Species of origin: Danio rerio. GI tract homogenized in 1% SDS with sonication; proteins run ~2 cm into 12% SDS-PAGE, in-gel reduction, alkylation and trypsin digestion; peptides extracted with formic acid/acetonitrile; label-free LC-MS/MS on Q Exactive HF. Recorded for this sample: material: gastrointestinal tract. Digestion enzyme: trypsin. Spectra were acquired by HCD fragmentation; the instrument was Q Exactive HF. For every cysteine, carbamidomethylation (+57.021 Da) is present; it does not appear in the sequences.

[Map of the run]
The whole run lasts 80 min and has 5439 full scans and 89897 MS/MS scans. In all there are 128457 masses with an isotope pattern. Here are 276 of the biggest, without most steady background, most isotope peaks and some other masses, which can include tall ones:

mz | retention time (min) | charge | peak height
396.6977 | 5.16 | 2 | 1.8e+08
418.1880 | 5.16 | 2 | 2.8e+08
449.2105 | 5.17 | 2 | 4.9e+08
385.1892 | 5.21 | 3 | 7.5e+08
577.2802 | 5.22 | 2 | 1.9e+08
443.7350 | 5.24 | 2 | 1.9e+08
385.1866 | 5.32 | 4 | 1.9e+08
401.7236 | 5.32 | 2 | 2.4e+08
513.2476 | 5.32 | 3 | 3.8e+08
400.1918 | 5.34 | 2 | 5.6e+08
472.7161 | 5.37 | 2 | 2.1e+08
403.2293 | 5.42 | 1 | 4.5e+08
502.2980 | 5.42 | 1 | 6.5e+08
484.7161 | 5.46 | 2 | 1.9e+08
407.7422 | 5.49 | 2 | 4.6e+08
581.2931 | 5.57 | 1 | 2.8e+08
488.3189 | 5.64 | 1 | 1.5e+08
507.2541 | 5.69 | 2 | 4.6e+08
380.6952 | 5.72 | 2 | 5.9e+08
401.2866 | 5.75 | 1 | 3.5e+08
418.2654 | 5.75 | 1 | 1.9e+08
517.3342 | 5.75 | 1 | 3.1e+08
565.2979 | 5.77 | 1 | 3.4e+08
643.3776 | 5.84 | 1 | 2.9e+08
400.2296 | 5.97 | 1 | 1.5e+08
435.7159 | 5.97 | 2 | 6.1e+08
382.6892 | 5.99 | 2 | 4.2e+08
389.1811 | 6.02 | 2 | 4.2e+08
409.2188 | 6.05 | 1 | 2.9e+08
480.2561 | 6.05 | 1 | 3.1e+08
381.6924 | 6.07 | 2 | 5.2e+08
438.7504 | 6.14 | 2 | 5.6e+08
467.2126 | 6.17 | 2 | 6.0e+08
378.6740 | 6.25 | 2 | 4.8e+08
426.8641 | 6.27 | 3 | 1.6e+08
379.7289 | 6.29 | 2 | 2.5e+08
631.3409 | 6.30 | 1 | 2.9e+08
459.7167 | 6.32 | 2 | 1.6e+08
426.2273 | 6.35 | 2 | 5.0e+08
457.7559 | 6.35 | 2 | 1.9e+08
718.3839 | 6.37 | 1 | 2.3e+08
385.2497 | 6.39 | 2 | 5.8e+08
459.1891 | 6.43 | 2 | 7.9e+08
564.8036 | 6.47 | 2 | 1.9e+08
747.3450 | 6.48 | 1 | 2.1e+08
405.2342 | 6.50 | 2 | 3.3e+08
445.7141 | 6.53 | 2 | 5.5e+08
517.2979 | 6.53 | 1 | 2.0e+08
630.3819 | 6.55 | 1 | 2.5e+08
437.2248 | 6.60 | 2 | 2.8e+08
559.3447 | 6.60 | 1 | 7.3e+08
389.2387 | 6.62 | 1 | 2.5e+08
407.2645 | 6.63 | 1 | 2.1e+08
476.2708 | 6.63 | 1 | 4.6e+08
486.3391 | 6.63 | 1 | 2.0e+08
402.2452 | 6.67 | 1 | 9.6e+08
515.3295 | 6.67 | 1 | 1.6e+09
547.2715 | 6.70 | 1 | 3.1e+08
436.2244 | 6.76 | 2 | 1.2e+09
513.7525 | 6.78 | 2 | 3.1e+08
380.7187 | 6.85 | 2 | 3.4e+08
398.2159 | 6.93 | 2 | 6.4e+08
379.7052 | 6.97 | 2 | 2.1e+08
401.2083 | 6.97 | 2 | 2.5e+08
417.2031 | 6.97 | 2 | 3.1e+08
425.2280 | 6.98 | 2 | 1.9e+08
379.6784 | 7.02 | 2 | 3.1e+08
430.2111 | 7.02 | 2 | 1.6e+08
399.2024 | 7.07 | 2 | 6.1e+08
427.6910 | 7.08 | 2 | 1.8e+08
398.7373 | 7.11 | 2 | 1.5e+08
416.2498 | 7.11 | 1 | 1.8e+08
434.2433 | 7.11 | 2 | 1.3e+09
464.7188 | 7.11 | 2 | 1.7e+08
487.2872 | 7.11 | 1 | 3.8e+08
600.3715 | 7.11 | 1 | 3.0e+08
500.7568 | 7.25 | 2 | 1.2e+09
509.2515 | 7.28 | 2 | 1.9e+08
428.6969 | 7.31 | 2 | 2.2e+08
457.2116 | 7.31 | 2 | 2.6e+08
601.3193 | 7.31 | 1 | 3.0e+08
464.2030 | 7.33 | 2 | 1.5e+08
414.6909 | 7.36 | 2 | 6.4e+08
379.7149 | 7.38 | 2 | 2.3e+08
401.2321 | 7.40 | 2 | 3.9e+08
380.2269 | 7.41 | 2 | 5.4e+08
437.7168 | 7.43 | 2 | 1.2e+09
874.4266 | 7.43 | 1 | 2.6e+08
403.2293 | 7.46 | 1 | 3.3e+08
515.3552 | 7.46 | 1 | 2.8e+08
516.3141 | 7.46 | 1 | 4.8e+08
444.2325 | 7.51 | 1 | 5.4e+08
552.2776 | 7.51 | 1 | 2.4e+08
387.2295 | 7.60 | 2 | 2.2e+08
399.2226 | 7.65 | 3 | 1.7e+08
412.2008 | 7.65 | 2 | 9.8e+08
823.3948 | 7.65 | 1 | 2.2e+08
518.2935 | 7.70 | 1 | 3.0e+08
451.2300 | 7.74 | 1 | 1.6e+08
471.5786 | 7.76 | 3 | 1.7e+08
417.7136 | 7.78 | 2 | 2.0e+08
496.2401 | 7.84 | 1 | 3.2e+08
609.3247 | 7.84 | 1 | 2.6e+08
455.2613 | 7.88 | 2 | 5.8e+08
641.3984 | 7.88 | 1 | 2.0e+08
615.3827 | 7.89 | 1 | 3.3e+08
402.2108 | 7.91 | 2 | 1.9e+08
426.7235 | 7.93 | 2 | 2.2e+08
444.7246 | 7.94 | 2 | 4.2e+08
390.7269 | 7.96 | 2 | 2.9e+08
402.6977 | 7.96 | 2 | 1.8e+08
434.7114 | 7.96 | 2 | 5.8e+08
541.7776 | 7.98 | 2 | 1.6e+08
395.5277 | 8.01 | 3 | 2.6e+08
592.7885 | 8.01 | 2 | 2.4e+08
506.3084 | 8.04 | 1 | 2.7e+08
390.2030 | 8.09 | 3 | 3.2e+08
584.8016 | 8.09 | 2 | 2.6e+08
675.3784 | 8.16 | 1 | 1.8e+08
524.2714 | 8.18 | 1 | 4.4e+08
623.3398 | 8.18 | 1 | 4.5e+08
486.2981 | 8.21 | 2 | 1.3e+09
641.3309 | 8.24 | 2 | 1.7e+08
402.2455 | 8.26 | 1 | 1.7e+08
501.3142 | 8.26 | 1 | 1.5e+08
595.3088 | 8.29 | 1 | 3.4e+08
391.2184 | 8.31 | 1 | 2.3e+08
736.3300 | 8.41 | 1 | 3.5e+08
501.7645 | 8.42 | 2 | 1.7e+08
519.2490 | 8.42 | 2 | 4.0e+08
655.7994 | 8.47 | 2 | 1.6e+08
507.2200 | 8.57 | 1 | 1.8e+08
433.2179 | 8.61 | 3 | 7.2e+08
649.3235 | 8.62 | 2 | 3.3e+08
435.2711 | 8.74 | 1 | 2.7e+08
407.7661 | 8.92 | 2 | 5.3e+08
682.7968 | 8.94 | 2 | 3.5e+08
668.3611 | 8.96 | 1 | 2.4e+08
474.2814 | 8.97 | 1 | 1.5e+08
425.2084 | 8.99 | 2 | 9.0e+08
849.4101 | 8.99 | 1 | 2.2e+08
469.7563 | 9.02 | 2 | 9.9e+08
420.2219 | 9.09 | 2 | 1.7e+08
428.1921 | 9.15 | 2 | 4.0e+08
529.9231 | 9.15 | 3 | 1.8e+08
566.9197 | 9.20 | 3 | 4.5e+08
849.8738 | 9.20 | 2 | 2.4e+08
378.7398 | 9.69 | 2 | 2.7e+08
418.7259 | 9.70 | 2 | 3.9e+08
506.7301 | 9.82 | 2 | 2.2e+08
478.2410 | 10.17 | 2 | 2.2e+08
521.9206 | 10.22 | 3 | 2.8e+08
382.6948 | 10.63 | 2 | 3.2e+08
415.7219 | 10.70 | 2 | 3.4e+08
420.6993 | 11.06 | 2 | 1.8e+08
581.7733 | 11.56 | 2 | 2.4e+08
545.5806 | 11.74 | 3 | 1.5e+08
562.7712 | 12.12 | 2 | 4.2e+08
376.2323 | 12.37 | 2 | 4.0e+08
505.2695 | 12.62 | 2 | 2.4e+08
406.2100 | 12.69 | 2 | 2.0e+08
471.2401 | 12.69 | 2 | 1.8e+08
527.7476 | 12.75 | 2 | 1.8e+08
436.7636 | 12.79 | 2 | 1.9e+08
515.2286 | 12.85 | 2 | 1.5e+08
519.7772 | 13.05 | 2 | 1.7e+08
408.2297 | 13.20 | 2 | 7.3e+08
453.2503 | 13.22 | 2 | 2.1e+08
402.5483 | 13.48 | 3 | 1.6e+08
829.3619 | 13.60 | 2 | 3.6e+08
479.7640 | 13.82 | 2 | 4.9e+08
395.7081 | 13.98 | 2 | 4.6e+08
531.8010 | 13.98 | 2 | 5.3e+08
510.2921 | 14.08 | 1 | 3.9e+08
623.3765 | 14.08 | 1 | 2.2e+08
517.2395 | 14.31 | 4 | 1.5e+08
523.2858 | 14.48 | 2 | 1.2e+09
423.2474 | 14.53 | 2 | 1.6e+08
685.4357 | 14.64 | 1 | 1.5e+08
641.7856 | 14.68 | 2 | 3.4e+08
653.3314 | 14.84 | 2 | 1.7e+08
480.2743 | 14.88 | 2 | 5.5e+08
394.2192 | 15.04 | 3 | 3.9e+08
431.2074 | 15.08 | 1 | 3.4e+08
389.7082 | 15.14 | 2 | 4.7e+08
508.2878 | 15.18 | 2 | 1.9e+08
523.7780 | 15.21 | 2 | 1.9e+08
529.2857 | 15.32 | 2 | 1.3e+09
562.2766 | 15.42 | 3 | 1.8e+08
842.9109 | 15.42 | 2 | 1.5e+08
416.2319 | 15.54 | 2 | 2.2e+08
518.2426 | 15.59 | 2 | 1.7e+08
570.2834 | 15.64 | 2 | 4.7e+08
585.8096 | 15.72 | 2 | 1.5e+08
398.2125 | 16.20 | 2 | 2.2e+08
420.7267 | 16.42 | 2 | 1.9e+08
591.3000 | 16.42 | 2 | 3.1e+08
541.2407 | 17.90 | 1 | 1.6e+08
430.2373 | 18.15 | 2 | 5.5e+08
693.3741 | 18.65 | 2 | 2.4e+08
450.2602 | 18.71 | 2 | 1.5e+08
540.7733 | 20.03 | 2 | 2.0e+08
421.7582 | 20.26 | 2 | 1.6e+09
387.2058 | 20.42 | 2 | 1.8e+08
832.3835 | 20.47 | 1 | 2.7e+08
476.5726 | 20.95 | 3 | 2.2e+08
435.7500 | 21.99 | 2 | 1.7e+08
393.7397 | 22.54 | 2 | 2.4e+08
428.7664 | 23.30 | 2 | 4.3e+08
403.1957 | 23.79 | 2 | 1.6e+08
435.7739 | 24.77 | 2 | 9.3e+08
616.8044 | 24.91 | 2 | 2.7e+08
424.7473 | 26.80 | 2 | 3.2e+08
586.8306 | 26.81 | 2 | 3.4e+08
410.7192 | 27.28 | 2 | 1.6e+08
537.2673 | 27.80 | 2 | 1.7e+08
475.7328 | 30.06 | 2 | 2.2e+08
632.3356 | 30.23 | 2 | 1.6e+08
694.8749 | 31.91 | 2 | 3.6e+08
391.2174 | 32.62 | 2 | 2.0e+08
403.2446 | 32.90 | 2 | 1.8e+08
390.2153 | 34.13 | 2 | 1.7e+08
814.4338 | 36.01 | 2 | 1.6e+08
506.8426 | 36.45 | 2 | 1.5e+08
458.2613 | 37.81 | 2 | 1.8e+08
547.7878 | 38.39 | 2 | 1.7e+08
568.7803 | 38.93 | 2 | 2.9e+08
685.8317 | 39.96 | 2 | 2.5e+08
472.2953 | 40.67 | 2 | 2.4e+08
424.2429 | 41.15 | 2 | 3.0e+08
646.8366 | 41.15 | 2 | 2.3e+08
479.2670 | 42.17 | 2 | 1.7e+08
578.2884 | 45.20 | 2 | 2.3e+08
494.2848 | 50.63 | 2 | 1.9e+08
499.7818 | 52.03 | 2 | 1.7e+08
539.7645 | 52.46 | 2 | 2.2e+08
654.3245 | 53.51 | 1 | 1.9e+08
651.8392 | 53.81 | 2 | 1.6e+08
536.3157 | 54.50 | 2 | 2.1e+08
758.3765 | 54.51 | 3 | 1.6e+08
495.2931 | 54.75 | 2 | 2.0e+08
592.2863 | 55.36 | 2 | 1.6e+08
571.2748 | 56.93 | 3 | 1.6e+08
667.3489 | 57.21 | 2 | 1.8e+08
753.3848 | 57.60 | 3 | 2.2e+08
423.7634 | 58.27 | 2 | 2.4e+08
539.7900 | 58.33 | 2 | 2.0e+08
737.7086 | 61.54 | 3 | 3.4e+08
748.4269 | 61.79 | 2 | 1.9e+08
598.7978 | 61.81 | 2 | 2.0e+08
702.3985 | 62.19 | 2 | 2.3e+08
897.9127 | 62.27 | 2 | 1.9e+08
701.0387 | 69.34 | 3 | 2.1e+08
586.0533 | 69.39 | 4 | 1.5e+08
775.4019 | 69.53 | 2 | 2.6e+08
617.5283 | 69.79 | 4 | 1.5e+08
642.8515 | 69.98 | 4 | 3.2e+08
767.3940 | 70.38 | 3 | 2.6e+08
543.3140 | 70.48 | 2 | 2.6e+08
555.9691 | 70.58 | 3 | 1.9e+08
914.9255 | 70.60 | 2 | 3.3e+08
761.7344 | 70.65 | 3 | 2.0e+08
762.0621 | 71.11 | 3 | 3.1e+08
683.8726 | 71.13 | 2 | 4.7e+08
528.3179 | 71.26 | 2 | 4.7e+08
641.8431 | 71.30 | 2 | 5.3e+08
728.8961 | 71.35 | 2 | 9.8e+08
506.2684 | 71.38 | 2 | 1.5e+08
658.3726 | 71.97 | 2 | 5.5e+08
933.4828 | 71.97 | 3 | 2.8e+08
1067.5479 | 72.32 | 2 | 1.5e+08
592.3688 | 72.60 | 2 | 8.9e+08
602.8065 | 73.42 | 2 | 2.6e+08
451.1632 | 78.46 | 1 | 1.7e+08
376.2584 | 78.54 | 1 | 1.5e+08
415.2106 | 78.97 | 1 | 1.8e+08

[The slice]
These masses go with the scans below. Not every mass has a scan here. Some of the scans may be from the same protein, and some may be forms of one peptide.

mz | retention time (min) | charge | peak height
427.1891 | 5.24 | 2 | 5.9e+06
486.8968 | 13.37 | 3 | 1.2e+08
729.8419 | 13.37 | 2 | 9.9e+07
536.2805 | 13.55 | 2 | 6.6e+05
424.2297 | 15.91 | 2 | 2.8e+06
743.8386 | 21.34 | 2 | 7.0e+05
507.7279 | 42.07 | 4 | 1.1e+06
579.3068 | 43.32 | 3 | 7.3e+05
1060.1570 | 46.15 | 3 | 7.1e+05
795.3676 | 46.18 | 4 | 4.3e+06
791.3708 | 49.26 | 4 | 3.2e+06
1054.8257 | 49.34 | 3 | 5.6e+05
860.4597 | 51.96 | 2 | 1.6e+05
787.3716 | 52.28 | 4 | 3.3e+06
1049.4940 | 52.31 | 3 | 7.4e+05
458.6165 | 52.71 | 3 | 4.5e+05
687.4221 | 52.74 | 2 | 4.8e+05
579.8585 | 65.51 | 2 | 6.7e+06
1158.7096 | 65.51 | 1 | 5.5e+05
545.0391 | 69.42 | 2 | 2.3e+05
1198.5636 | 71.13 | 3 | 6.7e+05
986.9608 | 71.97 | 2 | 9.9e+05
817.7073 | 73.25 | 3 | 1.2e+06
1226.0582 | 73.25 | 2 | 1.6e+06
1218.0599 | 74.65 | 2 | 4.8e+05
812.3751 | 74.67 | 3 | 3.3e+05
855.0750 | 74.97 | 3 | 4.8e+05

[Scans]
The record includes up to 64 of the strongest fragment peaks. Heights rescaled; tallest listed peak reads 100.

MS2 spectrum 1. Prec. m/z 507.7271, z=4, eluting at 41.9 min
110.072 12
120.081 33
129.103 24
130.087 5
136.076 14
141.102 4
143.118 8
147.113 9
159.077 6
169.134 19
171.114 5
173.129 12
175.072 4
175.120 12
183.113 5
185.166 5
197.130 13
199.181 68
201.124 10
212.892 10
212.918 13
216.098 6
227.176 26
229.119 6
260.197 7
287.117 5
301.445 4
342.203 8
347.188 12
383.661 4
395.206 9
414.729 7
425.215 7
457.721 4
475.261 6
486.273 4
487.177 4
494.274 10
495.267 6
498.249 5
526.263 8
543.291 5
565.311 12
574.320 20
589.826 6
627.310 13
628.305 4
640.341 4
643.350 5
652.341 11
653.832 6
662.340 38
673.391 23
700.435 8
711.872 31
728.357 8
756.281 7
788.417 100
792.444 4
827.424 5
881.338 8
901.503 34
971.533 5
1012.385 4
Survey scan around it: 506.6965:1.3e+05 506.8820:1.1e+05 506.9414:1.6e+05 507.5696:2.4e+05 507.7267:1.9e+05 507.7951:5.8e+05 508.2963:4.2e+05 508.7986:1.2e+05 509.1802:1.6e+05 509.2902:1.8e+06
Putative peptide: no reliable match
A peptide near this m/z would explain some peaks: ILDVAQDLK [z=2] - 147.11: y1; 227.18: b2; 260.20: y2; 342.20: b3; 574.32: y5; 673.39: y6; 788.42: y7; 901.50: y8

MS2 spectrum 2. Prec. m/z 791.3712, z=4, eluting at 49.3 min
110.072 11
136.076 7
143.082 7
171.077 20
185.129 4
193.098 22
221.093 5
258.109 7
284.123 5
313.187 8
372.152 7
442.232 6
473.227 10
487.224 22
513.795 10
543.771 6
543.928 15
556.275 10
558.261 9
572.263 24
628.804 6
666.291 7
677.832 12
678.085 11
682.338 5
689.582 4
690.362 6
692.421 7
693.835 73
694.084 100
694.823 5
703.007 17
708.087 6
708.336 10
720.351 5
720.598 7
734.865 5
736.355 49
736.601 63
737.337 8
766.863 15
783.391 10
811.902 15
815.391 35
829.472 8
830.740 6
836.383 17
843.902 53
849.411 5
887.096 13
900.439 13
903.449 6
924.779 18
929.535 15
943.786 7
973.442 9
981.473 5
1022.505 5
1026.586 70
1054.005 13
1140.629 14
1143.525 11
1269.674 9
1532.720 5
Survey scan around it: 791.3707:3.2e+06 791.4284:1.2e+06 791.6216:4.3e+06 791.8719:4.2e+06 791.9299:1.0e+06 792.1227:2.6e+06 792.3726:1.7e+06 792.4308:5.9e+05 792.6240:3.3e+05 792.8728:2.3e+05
Putative peptide: GYP[+15.9949]GP[+15.9949]P[+15.9949]GPDGIP[+15.9949]GHIGPP[+15.9949]GPSSM[+15.9949]DHGFLVTR
How sure: very weak
Peak annotations: 110.07: immonium H; 136.08: immonium Y; 193.10: a2; 221.09: b2; 284.12: P[+15.9949]GP[+15.9949] internal; 543.93: y15+++; 692.42: y6; 703.01: y20+++; 708.09: y28++++; 708.34: y28++++ iso1; 734.87: y14-CH4SO++; 736.36: y29++++; 736.60: y29++++ iso1; 766.86: y14++; 783.39: y15-CH4SO++; 811.90: y16-CH4SO++; 815.39: y15++; 829.47: y7; 843.90: y16++; 849.41: y25+++; 887.10: y26+++; 900.44: y17++; 924.78: y27+++; 943.79: y28+++; 981.47: y29+++; 1054.01: y20++; 1532.72: y14

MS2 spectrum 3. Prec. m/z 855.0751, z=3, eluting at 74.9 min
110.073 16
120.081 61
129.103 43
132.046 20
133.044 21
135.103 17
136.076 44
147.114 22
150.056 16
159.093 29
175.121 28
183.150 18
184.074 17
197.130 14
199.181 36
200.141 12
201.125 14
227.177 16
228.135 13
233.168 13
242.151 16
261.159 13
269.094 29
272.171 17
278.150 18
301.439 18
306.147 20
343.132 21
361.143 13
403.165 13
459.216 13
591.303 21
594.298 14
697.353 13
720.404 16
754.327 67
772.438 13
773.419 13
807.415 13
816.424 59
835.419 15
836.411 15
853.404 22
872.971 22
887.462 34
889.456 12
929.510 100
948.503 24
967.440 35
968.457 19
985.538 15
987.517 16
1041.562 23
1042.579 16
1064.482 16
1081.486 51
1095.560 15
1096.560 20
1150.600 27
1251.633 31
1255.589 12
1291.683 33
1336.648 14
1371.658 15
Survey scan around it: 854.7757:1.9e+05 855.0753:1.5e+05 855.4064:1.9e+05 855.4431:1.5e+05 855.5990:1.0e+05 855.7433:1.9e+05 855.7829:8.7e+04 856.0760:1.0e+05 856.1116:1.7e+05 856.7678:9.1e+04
Putative peptide: KFSPMPFLFCNINNVCNFASR
How sure: very strong
Peak annotations: 120.08: immonium F; 133.04: immonium C(cam); 175.12: y1; 306.15: FAS internal; 591.30: b5; 594.30: y5; 754.33: y6; 835.42: b7; 853.40: y7; 948.50: b8; 967.44: y8; 1081.49: y9; 1095.56: b9; 1096.56: b9 iso1; 1255.59: b10

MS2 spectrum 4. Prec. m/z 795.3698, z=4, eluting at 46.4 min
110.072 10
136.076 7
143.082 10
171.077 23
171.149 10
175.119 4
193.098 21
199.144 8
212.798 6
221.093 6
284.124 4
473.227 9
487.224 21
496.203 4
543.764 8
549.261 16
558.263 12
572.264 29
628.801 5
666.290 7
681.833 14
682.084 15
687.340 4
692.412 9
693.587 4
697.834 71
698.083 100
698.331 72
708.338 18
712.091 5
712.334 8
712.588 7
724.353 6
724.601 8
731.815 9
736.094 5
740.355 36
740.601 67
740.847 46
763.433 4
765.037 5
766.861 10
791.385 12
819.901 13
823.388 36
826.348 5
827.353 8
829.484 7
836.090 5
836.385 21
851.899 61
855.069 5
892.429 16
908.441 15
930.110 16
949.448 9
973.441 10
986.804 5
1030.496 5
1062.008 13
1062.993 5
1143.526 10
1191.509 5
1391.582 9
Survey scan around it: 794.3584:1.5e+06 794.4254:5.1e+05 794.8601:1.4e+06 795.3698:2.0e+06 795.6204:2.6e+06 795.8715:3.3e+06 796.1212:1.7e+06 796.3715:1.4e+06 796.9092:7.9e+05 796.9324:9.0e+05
Putative peptide: GYP[+15.9949]GP[+15.9949]P[+15.9949]GPDGIP[+15.9949]GHIGP[+15.9949]P[+15.9949]GPSSM[+15.9949]DHGFLVTR
How sure: very weak
Runners-up: GYP[+15.9949]GPP[+15.9949]GP[+15.9949]DGIP[+15.9949]GHIGP[+15.9949]P[+15.9949]GPSSM[+15.9949]DHGFLVTR (very weak)
Peak annotations (top candidate): 110.07: immonium H; 136.08: immonium Y; 175.12: y1; 193.10: a2; 221.09: b2; 284.12: P[+15.9949]GP[+15.9949] internal; 496.20: P[+15.9949]P[+15.9949]GPD internal; 549.26: y15+++; 681.83: y12++; 692.41: y6; 708.34: y20+++; 712.09: y28++++; 740.36: y29++++; 740.60: y29++++ iso1; 740.85: y29++++ iso2; 765.04: y22+++; 766.86: y14++; 791.39: y15-CH4SO++; 819.90: y16-CH4SO++; 823.39: y15++; 829.48: y7; 851.90: y16++; 892.43: y26+++; 908.44: y17++; 930.11: y27+++; 986.80: y29+++; 1062.01: y20++

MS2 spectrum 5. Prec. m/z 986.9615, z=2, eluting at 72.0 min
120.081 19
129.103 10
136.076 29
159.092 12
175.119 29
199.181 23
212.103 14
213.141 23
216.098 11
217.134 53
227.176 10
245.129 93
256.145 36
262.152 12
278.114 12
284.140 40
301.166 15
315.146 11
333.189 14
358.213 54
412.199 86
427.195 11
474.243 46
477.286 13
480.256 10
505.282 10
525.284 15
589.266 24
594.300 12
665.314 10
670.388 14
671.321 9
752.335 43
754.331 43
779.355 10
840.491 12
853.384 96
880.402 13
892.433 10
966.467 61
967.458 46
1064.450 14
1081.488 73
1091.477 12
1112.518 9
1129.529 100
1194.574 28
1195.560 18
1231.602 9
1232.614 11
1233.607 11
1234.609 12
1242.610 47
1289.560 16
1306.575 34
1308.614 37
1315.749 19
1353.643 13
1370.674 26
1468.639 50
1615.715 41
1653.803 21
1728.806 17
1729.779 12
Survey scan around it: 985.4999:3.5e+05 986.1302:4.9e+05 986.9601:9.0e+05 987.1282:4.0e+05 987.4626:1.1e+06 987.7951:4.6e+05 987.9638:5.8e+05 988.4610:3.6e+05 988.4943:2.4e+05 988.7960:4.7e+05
Relative to scan 3, the neutral mass is about 590.30 Da lighter. Shared peaks include that scan's y1, y5, y6 and y9. Shifted by that mass: scan 3's b7 to 245.13 (b2 here), b8 to 358.21 (b3 here).
Putative peptide: PFLFCNINNVCNFASR
How sure: very strong
Peak annotations: 120.08: immonium F; 175.12: y1; 217.13: a2; 245.13: b2; 262.15: y2; 333.19: y3; 358.21: b3; 477.29: a4; 480.26: y4; 505.28: b4; 594.30: y5; 665.31: b5; 754.33: y6; 779.36: b6; 892.43: b7; 1064.45: y9-NH3; 1081.49: y9; 1194.57: y10; 1308.61: y11; 1468.64: y12; 1615.72: y13; 1728.81: y14

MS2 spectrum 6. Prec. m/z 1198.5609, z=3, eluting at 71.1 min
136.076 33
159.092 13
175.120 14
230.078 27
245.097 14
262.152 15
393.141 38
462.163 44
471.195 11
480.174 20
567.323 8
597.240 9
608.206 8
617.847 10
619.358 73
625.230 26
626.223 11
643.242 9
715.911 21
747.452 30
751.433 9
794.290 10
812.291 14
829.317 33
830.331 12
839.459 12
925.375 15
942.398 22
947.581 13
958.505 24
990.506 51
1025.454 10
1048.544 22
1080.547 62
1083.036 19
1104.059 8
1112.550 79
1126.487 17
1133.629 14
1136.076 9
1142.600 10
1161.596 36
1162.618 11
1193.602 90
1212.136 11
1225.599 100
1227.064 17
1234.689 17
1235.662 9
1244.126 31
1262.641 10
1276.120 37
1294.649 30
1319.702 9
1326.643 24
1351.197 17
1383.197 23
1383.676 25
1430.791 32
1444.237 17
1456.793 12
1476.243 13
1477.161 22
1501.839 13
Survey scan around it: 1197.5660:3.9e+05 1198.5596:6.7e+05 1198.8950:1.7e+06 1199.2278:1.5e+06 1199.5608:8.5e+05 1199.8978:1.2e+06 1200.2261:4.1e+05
Putative peptide: NDYSYWLTTPEPM[+15.9949]PM[+15.9949]SM[+15.9949]APVTGESIKPFISR
How sure: weak
Runners-up: NDYSYWLTTPEPM[+15.9949]P[+15.9949]M[+15.9949]SMAPVTGESIKPFISR (very weak)
Peak annotations (top candidate): 136.08: immonium Y; 159.09: immonium W; 175.12: y1; 230.08: b2; 245.10: PM[+15.9949] internal; 262.15: y2; 393.14: b3; 462.16: b4-H2O; 471.20: PEPM[+15.9949] internal; 480.17: b4; 567.32: y10++; 617.85: y11++; 619.36: y5; 625.23: b5-H2O; 643.24: b5; 715.91: y13++; 747.45: y6; 751.43: y14++; 812.29: b6-NH3; 829.32: b6; 925.38: b7-NH3; 942.40: b7; 947.58: y8; 958.51: y18-CH4SO++; 990.51: y18++; 1025.45: b8-H2O; 1080.55: y20-CH4SO++; 1112.55: y20++; 1126.49: b9-H2O; 1133.63: y10; 1193.60: y22-CH4SO++; 1225.60: y22++; 1234.69: y11; 1244.13: y23-CH4SO++; 1276.12: y23++; 1294.65: y24-CH4SO++; 1326.64: y24++; 1383.20: y25++; 1430.79: y13; 1476.24: y26++; 1501.84: y14

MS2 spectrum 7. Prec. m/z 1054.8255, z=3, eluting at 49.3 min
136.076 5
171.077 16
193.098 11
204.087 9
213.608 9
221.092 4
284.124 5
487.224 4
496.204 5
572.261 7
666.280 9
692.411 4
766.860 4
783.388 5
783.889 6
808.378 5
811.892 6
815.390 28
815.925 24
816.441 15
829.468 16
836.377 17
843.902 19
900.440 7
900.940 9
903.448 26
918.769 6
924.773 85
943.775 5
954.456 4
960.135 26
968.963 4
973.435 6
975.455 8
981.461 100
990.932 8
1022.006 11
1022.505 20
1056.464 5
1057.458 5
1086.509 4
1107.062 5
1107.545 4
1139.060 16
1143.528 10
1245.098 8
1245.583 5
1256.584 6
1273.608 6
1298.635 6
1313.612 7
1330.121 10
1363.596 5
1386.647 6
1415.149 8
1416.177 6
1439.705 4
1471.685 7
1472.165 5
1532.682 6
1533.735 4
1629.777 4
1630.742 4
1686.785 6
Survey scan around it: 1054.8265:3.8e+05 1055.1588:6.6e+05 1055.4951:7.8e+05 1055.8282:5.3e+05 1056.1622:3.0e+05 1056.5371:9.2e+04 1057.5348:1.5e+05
Putative peptide: GYP[+15.9949]GP[+15.9949]P[+15.9949]GPDGIP[+15.9949]GHIGPP[+15.9949]GPSSM[+15.9949]DHGFLVTR
How sure: moderate
Peak annotations: 136.08: immonium Y; 193.10: a2; 221.09: b2; 284.12: P[+15.9949]GP[+15.9949] internal; 496.20: P[+15.9949]P[+15.9949]GPD internal; 692.41: y6; 766.86: y14++; 783.39: y15-CH4SO++; 783.89: y15-CH4SO++ iso1; 815.39: y15++; 829.47: y7; 843.90: y16++; 900.44: y17++; 900.94: y17++ iso1; 943.78: y28+++; 968.96: y18++; 981.46: y29+++; 1056.46: b11; 1057.46: b11 iso1; 1107.06: y22-CH4SO++; 1139.06: y22++; 1245.10: y24++; 1273.61: y25++; 1330.12: y26++; 1363.60: b14; 1386.65: y27++; 1415.15: y28++; 1471.69: y29++; 1629.78: y15; 1630.74: b17; 1686.79: y16

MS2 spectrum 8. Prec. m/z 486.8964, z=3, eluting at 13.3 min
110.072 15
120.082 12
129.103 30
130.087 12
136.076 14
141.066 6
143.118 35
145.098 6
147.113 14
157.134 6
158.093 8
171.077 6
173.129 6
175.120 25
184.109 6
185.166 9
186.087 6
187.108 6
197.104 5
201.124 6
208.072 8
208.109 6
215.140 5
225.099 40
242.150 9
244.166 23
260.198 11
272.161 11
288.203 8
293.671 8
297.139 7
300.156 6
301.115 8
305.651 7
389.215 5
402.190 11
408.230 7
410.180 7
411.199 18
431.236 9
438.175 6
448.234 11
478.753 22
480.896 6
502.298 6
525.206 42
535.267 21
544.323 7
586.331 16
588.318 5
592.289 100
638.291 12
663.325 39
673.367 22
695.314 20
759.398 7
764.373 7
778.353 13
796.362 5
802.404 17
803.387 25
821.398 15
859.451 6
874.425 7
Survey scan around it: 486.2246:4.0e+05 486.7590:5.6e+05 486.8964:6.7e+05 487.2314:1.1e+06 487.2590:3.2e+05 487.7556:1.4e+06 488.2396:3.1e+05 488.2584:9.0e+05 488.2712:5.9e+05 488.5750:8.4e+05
Putative peptide: SHGQDLGTAGSCLR
How sure: very strong
Peak annotations: 110.07: immonium H; 158.09: y1-NH3; 175.12: y1; 186.09: GQ internal; 197.10: a2; 225.10: b2; 272.16: LGT internal; 288.20: y2; 301.12: GQD internal; 402.19: y8-H2O++; 410.18: b4; 411.20: y8++; 438.18: HGQD internal; 448.23: y3; 480.90: p-H2O+++; 525.21: b5; 535.27: y4; 592.29: y5; 638.29: b6; 663.33: y6; 695.31: b7; 764.37: y7; 778.35: b8-H2O; 796.36: b8; 803.39: y8-H2O; 821.40: y8

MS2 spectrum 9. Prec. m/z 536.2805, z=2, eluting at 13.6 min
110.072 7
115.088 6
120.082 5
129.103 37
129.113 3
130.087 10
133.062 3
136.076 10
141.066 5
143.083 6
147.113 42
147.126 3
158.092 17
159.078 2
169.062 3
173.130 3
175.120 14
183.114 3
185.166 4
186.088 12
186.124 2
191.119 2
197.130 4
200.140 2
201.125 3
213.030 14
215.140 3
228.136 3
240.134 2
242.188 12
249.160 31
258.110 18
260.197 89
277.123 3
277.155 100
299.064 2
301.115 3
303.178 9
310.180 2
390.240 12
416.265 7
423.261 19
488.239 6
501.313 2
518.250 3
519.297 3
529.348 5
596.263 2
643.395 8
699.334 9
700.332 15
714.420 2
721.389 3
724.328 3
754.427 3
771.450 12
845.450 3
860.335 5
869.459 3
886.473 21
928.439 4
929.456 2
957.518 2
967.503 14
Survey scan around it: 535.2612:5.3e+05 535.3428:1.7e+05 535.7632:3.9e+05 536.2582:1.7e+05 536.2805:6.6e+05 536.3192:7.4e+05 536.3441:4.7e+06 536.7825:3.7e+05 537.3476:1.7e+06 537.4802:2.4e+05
Putative peptide: NADQNLIQR
How sure: very strong
Peak annotations: 129.11: immonium R; 158.09: a2; 169.06: b2-NH3; 175.12: y1; 186.09: b2; 301.12: b3; 303.18: y2; 416.27: y3; 529.35: y4; 643.40: y5; 754.43: y6-NH3; 771.45: y6; 869.46: y7-NH3; 886.47: y7; 957.52: y8

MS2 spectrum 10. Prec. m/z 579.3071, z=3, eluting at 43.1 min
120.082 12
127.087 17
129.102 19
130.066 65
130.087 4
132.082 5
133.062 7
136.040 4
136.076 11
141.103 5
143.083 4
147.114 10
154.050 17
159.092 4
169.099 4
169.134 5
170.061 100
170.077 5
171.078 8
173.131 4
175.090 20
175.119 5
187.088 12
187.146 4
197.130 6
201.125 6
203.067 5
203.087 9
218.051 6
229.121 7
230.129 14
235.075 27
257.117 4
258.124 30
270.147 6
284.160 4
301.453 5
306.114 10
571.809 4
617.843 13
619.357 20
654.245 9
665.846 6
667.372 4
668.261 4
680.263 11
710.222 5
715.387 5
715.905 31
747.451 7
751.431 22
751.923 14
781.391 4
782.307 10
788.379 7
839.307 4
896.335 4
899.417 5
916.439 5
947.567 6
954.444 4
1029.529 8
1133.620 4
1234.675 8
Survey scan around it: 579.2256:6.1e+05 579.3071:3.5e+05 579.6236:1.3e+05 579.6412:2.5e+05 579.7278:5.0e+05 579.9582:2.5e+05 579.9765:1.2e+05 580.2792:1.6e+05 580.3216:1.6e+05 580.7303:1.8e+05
Putative peptide: SM[+15.9949]APVTGESIKPFISR
How sure: very strong
Peak annotations: 120.08: immonium F; 171.08: b2-CH4SO; 175.12: y1; 235.08: b2; 306.11: b3; 617.84: y11++; 619.36: y5; 667.37: y12++; 715.91: y13++; 747.45: y6; 751.43: y14++; 781.39: b15++; 947.57: y8; 1133.62: y10; 1234.68: y11

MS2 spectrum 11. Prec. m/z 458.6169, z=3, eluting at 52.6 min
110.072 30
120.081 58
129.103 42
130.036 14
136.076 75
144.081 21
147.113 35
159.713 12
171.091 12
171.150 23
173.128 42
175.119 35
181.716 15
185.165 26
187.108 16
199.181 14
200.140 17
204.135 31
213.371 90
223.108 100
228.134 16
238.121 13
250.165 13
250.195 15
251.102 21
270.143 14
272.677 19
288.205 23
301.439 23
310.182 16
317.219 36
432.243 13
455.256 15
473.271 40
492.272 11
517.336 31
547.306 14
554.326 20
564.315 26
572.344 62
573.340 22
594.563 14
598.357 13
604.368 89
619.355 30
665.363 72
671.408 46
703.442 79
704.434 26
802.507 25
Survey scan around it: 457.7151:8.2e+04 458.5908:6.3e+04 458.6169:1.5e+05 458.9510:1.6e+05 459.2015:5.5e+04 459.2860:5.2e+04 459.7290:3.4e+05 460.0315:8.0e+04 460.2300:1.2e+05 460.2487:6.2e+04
Putative peptide: SKGSIVVVSSLLGK
How sure: very strong
Peak annotations: 129.10: y1-H2O; 147.11: y1; 187.11: y2-NH3; 204.14: y2; 228.13: b5-H2O++; 250.17: y5-H2O++; 317.22: y3; 455.26: b5-H2O; 473.27: b5; 517.34: y5; 554.33: b6-H2O; 572.34: b6; 604.37: y6; 671.41: b7; 703.44: y7; 802.51: y8

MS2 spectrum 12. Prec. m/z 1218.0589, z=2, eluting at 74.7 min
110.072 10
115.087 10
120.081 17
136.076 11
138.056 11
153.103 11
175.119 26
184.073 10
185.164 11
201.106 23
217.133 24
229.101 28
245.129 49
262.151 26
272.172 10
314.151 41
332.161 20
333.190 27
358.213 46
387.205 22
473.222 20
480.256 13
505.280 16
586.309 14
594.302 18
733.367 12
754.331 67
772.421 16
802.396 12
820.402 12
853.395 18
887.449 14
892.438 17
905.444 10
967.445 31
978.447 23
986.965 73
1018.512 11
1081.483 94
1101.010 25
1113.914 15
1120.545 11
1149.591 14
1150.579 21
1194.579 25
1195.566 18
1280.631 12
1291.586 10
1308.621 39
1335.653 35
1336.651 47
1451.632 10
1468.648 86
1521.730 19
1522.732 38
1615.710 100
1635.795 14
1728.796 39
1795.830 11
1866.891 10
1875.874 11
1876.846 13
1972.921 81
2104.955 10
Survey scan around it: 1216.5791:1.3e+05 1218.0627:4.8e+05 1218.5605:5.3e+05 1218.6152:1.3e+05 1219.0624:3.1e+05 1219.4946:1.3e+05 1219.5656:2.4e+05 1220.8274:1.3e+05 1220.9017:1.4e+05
Against scan 3, this peptide measures about 128.10 Da lighter. Shared peaks include scan 3's y1, y5, y6, y7, y8 and y9. Shifted by that mass: scan 3's b8 to 820.40 (b7 here).
Putative peptide: FSPMPFLFCNINNVCNFASR
How sure: very strong
Peak annotations: 120.08: immonium F; 175.12: y1; 201.11: PM-CO internal; 229.10: PM internal; 245.13: y2-NH3; 262.15: y2; 314.15: b3-H2O; 332.16: b3; 333.19: y3; 358.21: PFL internal; 473.22: PMPF internal; 480.26: y4; 505.28: PFLF internal; 586.31: PMPFL internal; 594.30: y5; 754.33: y6; 802.40: b7-H2O; 820.40: b7; 853.40: y7; 967.45: y8; 978.45: y16-NH3++; 986.97: y16++; 1081.48: y9; 1101.01: y18++; 1194.58: y10; 1291.59: y11-NH3; 1308.62: y11; 1615.71: y13; 1728.80: y14; 1875.87: y15; 1972.92: y16

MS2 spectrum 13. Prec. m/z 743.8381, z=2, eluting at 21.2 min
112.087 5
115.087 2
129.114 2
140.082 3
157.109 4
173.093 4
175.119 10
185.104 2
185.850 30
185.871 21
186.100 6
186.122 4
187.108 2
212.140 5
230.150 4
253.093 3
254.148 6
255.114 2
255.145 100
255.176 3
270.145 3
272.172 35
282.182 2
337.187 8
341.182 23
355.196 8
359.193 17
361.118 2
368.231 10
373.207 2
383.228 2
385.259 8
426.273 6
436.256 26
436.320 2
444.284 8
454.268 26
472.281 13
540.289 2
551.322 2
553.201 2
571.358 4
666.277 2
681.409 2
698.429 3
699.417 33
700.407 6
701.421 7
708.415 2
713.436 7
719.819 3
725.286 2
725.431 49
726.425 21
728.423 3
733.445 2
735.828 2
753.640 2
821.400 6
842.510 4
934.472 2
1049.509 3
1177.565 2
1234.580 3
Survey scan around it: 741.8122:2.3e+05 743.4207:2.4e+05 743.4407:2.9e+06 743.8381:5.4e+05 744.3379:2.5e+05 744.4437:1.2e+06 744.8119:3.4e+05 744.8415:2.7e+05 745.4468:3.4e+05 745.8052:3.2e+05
Putative peptide: [+27.9949]-SHGQDLGTAGSCLR
How sure: very weak
Runners-up: S[+27.9949]HGQDLGTAGSCLR (very weak)
Peak annotations (top candidate): 112.09: immonium R-NH3; 129.11: immonium R; 157.11: y1-H2O; 175.12: y1; 253.09: b2; 553.20: b5; 666.28: b6; 821.40: y8; 934.47: y9; 1049.51: y10; 1177.57: y11; 1234.58: y12

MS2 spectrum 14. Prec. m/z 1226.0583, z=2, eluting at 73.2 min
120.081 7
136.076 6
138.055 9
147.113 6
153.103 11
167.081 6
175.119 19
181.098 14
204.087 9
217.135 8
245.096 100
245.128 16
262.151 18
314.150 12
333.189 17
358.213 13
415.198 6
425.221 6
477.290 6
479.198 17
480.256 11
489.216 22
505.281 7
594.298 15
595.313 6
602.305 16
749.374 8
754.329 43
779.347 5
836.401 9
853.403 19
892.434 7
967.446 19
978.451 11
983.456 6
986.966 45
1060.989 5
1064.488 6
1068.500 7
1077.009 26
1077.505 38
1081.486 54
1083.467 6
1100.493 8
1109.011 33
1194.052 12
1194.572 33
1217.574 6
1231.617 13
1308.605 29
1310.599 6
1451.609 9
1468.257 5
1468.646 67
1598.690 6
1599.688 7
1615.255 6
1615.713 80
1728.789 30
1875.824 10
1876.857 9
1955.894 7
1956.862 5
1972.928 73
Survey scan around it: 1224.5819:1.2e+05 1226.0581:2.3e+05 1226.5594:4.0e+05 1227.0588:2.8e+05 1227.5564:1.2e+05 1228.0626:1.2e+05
Relative to scan 12, the neutral mass is about 16.00 Da heavier. The peaks in common include scan 12's y8, y9, y10, y11, y13, y14, y16 and y16++. Moved by the same mass, divided by the ion's charge: that scan's b7 to 836.40, y18++ to 1109.01.
Putative peptide: FSPM[+15.9949]PFLFCNINNVCNFASR
How sure: very strong
Peak annotations: 120.08: immonium F; 175.12: y1; 245.10: PM[+15.9949] internal; 245.13: y2-NH3; 262.15: y2; 314.15: b3-H2O; 333.19: y3; 358.21: PFL internal; 415.20: b4-CH4SO; 479.20: b4; 480.26: y4; 489.22: PM[+15.9949]PF internal; 505.28: PFLF internal; 594.30: y5; 602.31: PM[+15.9949]PFL internal; 749.37: PM[+15.9949]PFLF internal; 754.33: y6; 836.40: b7; 853.40: y7; 967.45: y8; 978.45: y16-NH3++; 983.46: b8; 986.97: y16++; 1077.01: y18-CH4SO++; 1077.51: y18-CH4SO++ iso1; 1081.49: y9; 1100.49: y18-NH3++; 1109.01: y18++; 1194.05: p-CH4SO++; 1194.57: y10; 1308.61: y11; 1451.61: y12-NH3; 1468.65: y12; 1598.69: b13; 1599.69: b13 iso1; 1615.71: y13; 1728.79: y14; 1955.89: y16-NH3; 1972.93: y16

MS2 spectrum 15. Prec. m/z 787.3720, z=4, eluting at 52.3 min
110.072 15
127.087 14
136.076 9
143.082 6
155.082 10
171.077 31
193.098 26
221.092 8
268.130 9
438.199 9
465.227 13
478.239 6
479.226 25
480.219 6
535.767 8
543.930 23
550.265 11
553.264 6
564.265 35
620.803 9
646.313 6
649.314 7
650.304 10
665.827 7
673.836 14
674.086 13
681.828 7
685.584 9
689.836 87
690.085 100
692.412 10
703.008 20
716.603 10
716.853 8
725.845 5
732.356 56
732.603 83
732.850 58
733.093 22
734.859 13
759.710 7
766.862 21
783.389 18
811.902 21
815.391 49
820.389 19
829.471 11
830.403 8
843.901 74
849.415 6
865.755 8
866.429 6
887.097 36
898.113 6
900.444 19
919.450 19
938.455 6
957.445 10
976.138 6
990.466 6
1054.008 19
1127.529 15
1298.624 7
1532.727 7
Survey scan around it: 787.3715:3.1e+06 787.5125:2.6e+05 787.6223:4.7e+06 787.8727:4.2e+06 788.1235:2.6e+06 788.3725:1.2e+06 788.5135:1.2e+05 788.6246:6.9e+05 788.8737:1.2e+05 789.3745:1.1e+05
Putative peptide: GYP[+15.9949]GPP[+15.9949]GPDGIP[+15.9949]GHIGPP[+15.9949]GPSSM[+15.9949]DHGFLVTR
How sure: weak
Peak annotations: 110.07: immonium H; 136.08: immonium Y; 193.10: a2; 221.09: b2; 268.13: P[+15.9949]GP internal; 438.20: P[+15.9949]GPP[+15.9949]G internal; 478.24: P[+15.9949]GHIG internal; 543.93: y15+++; 553.26: P[+15.9949]GPDGI internal; 646.31: y18+++; 681.83: y12++; 692.41: y6; 703.01: y20+++; 732.36: y29++++; 732.60: y29++++ iso1; 732.85: y29++++ iso2; 759.71: y22+++; 766.86: y14++; 783.39: y15-CH4SO++; 811.90: y16-CH4SO++; 815.39: y15++; 829.47: y7; 830.40: y24+++; 843.90: y16++; 849.42: y25+++; 887.10: y26+++; 900.44: y17++; 919.45: y27+++; 938.46: y28+++; 976.14: y29+++; 1054.01: y20++; 1532.73: y14

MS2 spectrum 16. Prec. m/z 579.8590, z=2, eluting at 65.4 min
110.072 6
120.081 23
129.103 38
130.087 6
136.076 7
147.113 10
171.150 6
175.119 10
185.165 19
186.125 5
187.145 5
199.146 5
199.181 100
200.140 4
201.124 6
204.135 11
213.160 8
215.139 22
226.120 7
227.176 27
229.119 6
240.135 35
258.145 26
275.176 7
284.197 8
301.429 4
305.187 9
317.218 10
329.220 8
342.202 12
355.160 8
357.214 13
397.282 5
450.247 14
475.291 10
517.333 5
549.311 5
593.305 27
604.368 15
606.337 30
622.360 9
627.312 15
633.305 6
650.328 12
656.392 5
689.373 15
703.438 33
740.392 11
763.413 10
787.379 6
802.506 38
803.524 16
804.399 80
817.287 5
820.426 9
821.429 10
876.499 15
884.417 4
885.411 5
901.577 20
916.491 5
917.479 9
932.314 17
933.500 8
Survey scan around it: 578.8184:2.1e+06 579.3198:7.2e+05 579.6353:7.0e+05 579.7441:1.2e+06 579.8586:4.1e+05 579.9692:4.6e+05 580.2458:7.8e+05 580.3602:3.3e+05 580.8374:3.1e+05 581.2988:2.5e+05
Relative to scan 11, this peptide measures about 215.13 Da lighter. Shared peaks include scan 11's y1, y2, y3, y5, y6, y7 and y8. Shifted by that mass: that scan's b5 to 258.15 (b3 here), b6 to 357.21 (b4 here).
Putative peptide: GSIVVVSSLLGK
How sure: very strong
Peak annotations: 129.10: y1-H2O; 130.09: y1-NH3; 147.11: y1; 186.13: y2-H2O; 204.14: y2; 240.14: b3-H2O; 258.15: b3; 284.20: LLG internal; 317.22: y3; 329.22: a4; 357.21: b4; 517.33: y5; 604.37: y6; 703.44: y7; 802.51: y8; 901.58: y9

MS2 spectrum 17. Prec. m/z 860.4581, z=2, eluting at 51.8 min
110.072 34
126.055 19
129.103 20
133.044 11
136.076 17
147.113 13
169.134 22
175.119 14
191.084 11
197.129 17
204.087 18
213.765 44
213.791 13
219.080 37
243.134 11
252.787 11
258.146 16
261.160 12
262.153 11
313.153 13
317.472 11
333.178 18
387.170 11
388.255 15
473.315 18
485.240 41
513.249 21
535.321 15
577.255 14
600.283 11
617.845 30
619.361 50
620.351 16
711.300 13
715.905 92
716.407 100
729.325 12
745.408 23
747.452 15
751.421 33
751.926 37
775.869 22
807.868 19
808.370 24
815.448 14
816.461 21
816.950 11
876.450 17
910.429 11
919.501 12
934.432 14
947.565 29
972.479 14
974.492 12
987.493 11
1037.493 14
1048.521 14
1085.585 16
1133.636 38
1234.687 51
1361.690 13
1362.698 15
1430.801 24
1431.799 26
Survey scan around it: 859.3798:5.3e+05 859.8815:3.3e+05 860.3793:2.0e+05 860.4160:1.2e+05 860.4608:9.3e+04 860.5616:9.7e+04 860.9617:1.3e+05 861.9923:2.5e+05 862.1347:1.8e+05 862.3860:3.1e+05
Compared with scan 10, the neutral mass is about 16.00 Da lighter. Recurring here: scan 10's y5, y6, y8, y10, y11, y11++, y13++ and y14++. Shifted by that mass: scan 10's b2 to 219.08.
Putative peptide: SMAPVTGESIKPFISR
How sure: very strong
Peak annotations: 175.12: y1; 191.08: a2; 219.08: b2; 258.15: VTG internal; 262.15: y2; 387.17: b4; 617.85: y11++; 619.36: y5; 715.91: y13++; 716.41: y13++ iso1; 747.45: y6; 751.42: y14++; 751.93: y14++ iso1; 816.95: y15++; 947.57: y8; 1133.64: y10; 1234.69: y11; 1430.80: y13; 1431.80: y13 iso1

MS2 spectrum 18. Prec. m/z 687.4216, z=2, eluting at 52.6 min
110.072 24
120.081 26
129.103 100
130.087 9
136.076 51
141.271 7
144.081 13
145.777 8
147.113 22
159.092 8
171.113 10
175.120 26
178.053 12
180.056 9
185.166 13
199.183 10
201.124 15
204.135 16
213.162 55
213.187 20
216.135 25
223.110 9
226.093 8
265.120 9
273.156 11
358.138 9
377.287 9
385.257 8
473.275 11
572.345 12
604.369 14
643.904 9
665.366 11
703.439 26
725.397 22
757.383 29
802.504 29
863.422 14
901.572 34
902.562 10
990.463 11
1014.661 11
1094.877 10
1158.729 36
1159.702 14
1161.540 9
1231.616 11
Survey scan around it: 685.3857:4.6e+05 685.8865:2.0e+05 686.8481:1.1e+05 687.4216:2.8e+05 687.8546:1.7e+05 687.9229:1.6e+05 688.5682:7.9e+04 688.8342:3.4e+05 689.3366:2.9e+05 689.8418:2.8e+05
Same neutral mass as scan 11, in a different charge state and at about the same time. Recurring here: that scan's b5, b6, y1, y2, y6, y7 and y8.
Putative peptide: SKGSIVVVSSLLGK
How sure: very strong
Peak annotations: 129.10: y1-H2O; 130.09: y1-NH3; 147.11: y1; 204.14: y2; 216.14: b2; 273.16: b3; 473.28: b5; 572.35: b6; 604.37: y6; 643.90: y13++; 703.44: y7; 802.50: y8; 901.57: y9; 1014.66: y10; 1158.73: y12

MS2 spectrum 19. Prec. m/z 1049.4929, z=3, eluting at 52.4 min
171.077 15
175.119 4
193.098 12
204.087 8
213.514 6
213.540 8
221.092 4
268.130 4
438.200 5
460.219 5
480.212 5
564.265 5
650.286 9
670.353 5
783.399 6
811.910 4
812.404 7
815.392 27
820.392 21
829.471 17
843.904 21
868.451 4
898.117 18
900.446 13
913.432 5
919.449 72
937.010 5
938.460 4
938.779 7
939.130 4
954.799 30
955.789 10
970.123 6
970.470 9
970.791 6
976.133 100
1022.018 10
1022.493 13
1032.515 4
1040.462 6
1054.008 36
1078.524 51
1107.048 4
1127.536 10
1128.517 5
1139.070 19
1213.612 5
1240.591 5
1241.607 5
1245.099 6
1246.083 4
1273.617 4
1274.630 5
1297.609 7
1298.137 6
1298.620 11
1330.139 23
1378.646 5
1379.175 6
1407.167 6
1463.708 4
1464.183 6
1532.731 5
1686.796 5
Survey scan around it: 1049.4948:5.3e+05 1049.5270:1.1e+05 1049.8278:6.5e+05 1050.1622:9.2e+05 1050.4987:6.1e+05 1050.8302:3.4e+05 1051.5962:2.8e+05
Putative peptide: GYP[+15.9949]GPP[+15.9949]GPDGIP[+15.9949]GHIGPP[+15.9949]GPSSM[+15.9949]DHGFLVTR
How sure: very weak
Runners-up: GYP[+15.9949]GPP[+15.9949]GPDGIP[+15.9949]GHIGPPGP[+15.9949]SSM[+15.9949]DHGFLVTR (very weak)
Peak annotations (top candidate): 175.12: y1; 193.10: a2; 221.09: b2; 268.13: P[+15.9949]GP internal; 438.20: P[+15.9949]GPP[+15.9949]G internal; 480.21: PP[+15.9949]GPD internal; 815.39: y15++; 829.47: y7; 843.90: y16++; 868.45: y17-CH4SO++; 900.45: y17++; 976.13: y29+++; 1040.46: b11; 1054.01: y20++; 1139.07: y22++; 1241.61: y25-CH4SO++; 1245.10: y24++; 1273.62: y25++; 1298.14: y26-CH4SO++; 1330.14: y26++; 1378.65: y27++; 1407.17: y28++; 1463.71: y29++; 1532.73: y14; 1686.80: y16

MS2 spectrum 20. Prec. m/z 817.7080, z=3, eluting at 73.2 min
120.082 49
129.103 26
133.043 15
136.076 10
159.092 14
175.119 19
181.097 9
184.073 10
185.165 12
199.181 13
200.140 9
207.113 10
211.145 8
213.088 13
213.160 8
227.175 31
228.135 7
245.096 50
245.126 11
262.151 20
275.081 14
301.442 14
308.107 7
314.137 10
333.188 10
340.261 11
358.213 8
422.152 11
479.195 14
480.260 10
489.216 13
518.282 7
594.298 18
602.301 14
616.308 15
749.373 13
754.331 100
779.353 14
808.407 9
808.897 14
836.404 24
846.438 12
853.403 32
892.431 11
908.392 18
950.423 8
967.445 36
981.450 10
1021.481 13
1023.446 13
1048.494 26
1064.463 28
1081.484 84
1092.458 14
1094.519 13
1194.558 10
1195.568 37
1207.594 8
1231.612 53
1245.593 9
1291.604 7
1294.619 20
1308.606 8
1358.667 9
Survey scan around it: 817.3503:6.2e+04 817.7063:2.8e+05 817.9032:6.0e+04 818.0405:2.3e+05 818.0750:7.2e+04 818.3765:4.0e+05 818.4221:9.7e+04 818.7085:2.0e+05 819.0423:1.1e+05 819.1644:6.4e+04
The same neutral mass as scan 14, at another charge and at about the same time. Shared peaks include scan 14's y4, y5, y6, y7, y8, y9, y10 and y11.
Putative peptide: FSPM[+15.9949]PFLFCNINNVCNFASR
How sure: very strong
Peak annotations: 120.08: immonium F; 133.04: immonium C(cam); 175.12: y1; 200.14: NI-CO internal; 207.11: a2; 228.14: NI internal; 245.10: PM[+15.9949] internal; 245.13: y2-NH3; 262.15: y2; 275.08: CN internal; 308.11: FC internal; 333.19: y3; 358.21: PFL internal; 422.15: FCN internal; 479.20: b4; 480.26: y4; 489.22: PM[+15.9949]PF internal; 594.30: y5; 602.30: PM[+15.9949]PFL internal; 749.37: PM[+15.9949]PFLF internal; 754.33: y6; 779.35: PFLFCN internal; 808.41: a7; 836.40: b7; 853.40: y7; 950.42: y8-NH3; 967.45: y8; 1064.46: y9-NH3; 1081.48: y9; 1194.56: y10; 1291.60: y11-NH3; 1308.61: y11

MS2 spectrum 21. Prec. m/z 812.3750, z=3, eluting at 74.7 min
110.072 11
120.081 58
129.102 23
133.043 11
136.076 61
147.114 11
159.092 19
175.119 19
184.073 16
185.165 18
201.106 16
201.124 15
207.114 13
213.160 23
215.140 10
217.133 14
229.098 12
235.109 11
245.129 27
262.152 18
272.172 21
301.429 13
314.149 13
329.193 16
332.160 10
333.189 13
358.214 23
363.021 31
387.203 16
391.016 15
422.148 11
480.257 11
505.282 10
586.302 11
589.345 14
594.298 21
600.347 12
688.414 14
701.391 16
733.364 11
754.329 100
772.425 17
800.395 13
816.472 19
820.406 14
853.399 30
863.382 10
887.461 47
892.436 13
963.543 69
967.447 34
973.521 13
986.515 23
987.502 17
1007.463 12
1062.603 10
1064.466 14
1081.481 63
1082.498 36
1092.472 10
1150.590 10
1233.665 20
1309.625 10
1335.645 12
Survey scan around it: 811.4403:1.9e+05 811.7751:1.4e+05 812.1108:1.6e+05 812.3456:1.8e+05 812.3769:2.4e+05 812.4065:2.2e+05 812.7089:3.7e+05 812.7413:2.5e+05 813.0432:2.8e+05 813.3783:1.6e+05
The same neutral mass as scan 12, in a different charge state and at about the same time. The peaks in common include that scan's y2, y3, y4, y5, y6, y7, y8 and y9.
Putative peptide: FSPMPFLFCNINNVCNFASR
How sure: very strong
Peak annotations: 120.08: immonium F; 133.04: immonium C(cam); 175.12: y1; 207.11: a2; 235.11: b2; 245.13: y2-NH3; 262.15: y2; 314.15: b3-H2O; 332.16: b3; 333.19: y3; 358.21: PFL internal; 422.15: FCN internal; 480.26: y4; 505.28: PFLF internal; 586.30: PMPFL internal; 594.30: y5; 754.33: y6; 820.41: b7; 853.40: y7; 967.45: y8; 1064.47: y9-NH3; 1081.48: y9
Apparently also in the isolation window: LVIGGEACLWGEYVDATNLTPR [z=3] - 213.16: b2; 272.17: y2; 600.35: y5; 701.39: y6; 800.40: b8; 887.46: y8

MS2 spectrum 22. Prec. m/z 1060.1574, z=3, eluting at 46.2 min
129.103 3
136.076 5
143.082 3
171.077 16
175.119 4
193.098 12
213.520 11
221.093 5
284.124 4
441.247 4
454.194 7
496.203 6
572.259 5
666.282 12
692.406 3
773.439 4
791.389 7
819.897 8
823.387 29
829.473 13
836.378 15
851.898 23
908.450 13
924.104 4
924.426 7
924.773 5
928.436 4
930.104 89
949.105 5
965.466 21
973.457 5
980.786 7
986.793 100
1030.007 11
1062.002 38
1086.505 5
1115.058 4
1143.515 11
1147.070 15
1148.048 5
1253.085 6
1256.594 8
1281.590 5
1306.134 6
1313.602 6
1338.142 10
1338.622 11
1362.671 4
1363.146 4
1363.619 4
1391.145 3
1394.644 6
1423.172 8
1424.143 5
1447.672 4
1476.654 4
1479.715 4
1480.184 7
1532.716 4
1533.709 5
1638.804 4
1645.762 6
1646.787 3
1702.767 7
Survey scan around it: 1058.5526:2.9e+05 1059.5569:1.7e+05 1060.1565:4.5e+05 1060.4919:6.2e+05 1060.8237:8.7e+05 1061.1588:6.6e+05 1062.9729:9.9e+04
Putative peptide: GYP[+15.9949]GP[+15.9949]P[+15.9949]GPDGIP[+15.9949]GHIGP[+15.9949]P[+15.9949]GPSSM[+15.9949]DHGFLVTR
How sure: moderate
Peak annotations: 136.08: immonium Y; 175.12: y1; 193.10: a2; 221.09: b2; 284.12: P[+15.9949]GP[+15.9949] internal; 454.19: P[+15.9949]GP[+15.9949]P[+15.9949]G internal; 496.20: P[+15.9949]P[+15.9949]GPD internal; 692.41: y6; 791.39: y15-CH4SO++; 819.90: y16-CH4SO++; 823.39: y15++; 829.47: y7; 851.90: y16++; 908.45: y17++; 986.79: y29+++; 1030.01: y20-CH4SO++; 1062.00: y20++; 1115.06: y22-CH4SO++; 1147.07: y22++; 1253.09: y24++; 1281.59: y25++; 1306.13: y26-CH4SO++; 1338.14: y26++; 1362.67: y12; 1394.64: y27++; 1423.17: y28++; 1476.65: b15; 1479.72: y29++; 1532.72: y14; 1533.71: b16; 1645.76: y15; 1702.77: y16

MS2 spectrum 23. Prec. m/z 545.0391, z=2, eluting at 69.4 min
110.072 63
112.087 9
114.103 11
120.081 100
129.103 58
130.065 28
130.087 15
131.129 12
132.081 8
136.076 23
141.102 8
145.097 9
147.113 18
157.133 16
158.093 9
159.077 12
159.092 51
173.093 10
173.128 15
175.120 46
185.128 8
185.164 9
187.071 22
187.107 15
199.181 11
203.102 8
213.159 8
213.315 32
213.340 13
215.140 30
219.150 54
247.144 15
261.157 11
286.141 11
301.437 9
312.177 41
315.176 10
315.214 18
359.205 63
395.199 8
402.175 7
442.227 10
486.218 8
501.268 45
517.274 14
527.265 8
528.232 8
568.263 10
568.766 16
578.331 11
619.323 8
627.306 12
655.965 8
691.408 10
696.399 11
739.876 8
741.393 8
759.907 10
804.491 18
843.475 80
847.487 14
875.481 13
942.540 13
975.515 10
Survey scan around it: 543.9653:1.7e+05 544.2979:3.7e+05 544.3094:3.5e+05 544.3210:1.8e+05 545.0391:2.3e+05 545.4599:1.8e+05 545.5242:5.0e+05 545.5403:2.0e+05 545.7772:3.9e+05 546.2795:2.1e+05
Putative peptide: not identified

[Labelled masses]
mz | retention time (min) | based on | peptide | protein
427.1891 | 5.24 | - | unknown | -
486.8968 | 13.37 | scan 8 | SHGQDLGTAGSCLR | col4a1
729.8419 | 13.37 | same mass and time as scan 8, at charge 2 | SHGQDLGTAGSCLR | col4a1
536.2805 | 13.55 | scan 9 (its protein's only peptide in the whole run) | NADQNLIQR | dock8 (rests on one peptide)
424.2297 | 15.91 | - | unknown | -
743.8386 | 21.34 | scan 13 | [+27.9949]-SHGQDLGTAGSCLR (only a guess) | col4a1, if the peptide is right
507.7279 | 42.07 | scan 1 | unknown | -
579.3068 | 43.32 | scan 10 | SM[+15.9949]APVTGESIKPFISR | col4a1
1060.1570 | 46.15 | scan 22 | GYP[+15.9949]GP[+15.9949]P[+15.9949]GPDGIP[+15.9949]GHIGP[+15.9949]P[+15.9949]GPSSM[+15.9949]DHGFLVTR (uncertain) | col4a1, if the peptide is right
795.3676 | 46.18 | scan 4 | GYP[+15.9949]GP[+15.9949]P[+15.9949]GPDGIP[+15.9949]GHIGP[+15.9949]P[+15.9949]GPSSM[+15.9949]DHGFLVTR (only a guess) | col4a1, if the peptide is right
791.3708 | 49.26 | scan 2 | GYP[+15.9949]GP[+15.9949]P[+15.9949]GPDGIP[+15.9949]GHIGPP[+15.9949]GPSSM[+15.9949]DHGFLVTR (only a guess) | col4a1, if the peptide is right
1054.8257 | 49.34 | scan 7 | GYP[+15.9949]GP[+15.9949]P[+15.9949]GPDGIP[+15.9949]GHIGPP[+15.9949]GPSSM[+15.9949]DHGFLVTR (uncertain) | col4a1, if the peptide is right
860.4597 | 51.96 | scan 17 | SMAPVTGESIKPFISR | col4a1
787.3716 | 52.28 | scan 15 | GYP[+15.9949]GPP[+15.9949]GPDGIP[+15.9949]GHIGPP[+15.9949]GPSSM[+15.9949]DHGFLVTR (only a guess) | col4a1, if the peptide is right
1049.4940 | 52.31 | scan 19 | GYP[+15.9949]GPP[+15.9949]GPDGIP[+15.9949]GHIGPP[+15.9949]GPSSM[+15.9949]DHGFLVTR (only a guess) | col4a1, if the peptide is right
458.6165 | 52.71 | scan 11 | SKGSIVVVSSLLGK | hsd11b1l
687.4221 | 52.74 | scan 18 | SKGSIVVVSSLLGK | hsd11b1l
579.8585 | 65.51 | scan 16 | GSIVVVSSLLGK | hsd11b1l
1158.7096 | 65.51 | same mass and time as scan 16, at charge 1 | GSIVVVSSLLGK | hsd11b1l
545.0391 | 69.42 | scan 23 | unknown | -
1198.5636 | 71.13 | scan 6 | NDYSYWLTTPEPM[+15.9949]PM[+15.9949]SM[+15.9949]APVTGESIKPFISR (uncertain) | col4a1, if the peptide is right
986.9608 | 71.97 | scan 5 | PFLFCNINNVCNFASR | col4a1
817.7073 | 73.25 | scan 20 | FSPM[+15.9949]PFLFCNINNVCNFASR | col4a1
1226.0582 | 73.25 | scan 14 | FSPM[+15.9949]PFLFCNINNVCNFASR | col4a1
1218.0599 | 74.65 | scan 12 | FSPMPFLFCNINNVCNFASR | col4a1
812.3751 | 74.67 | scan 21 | FSPMPFLFCNINNVCNFASR | col4a1
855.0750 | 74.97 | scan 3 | KFSPMPFLFCNINNVCNFASR | col4a1

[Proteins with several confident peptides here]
- Scans 3, 5, 8, 10, 12, 14, 17, 20 and 21: 5 peptides of Collagen alpha-1(IV) chain (col4a1, A0A8N7UT91). These scans cover residues 1453-1487 and 1503-1518 of its 1640 residues. Scans 2, 4, 6, 7, 13, 15, 19 and 22 may belong here too.
- Scans 11, 16 and 18: 2 peptides of Hydroxysteroid 11-beta-dehydrogenase 1-like protein (hsd11b1l, Q6PUF3). These scans cover residues 160-173 of its 287 residues.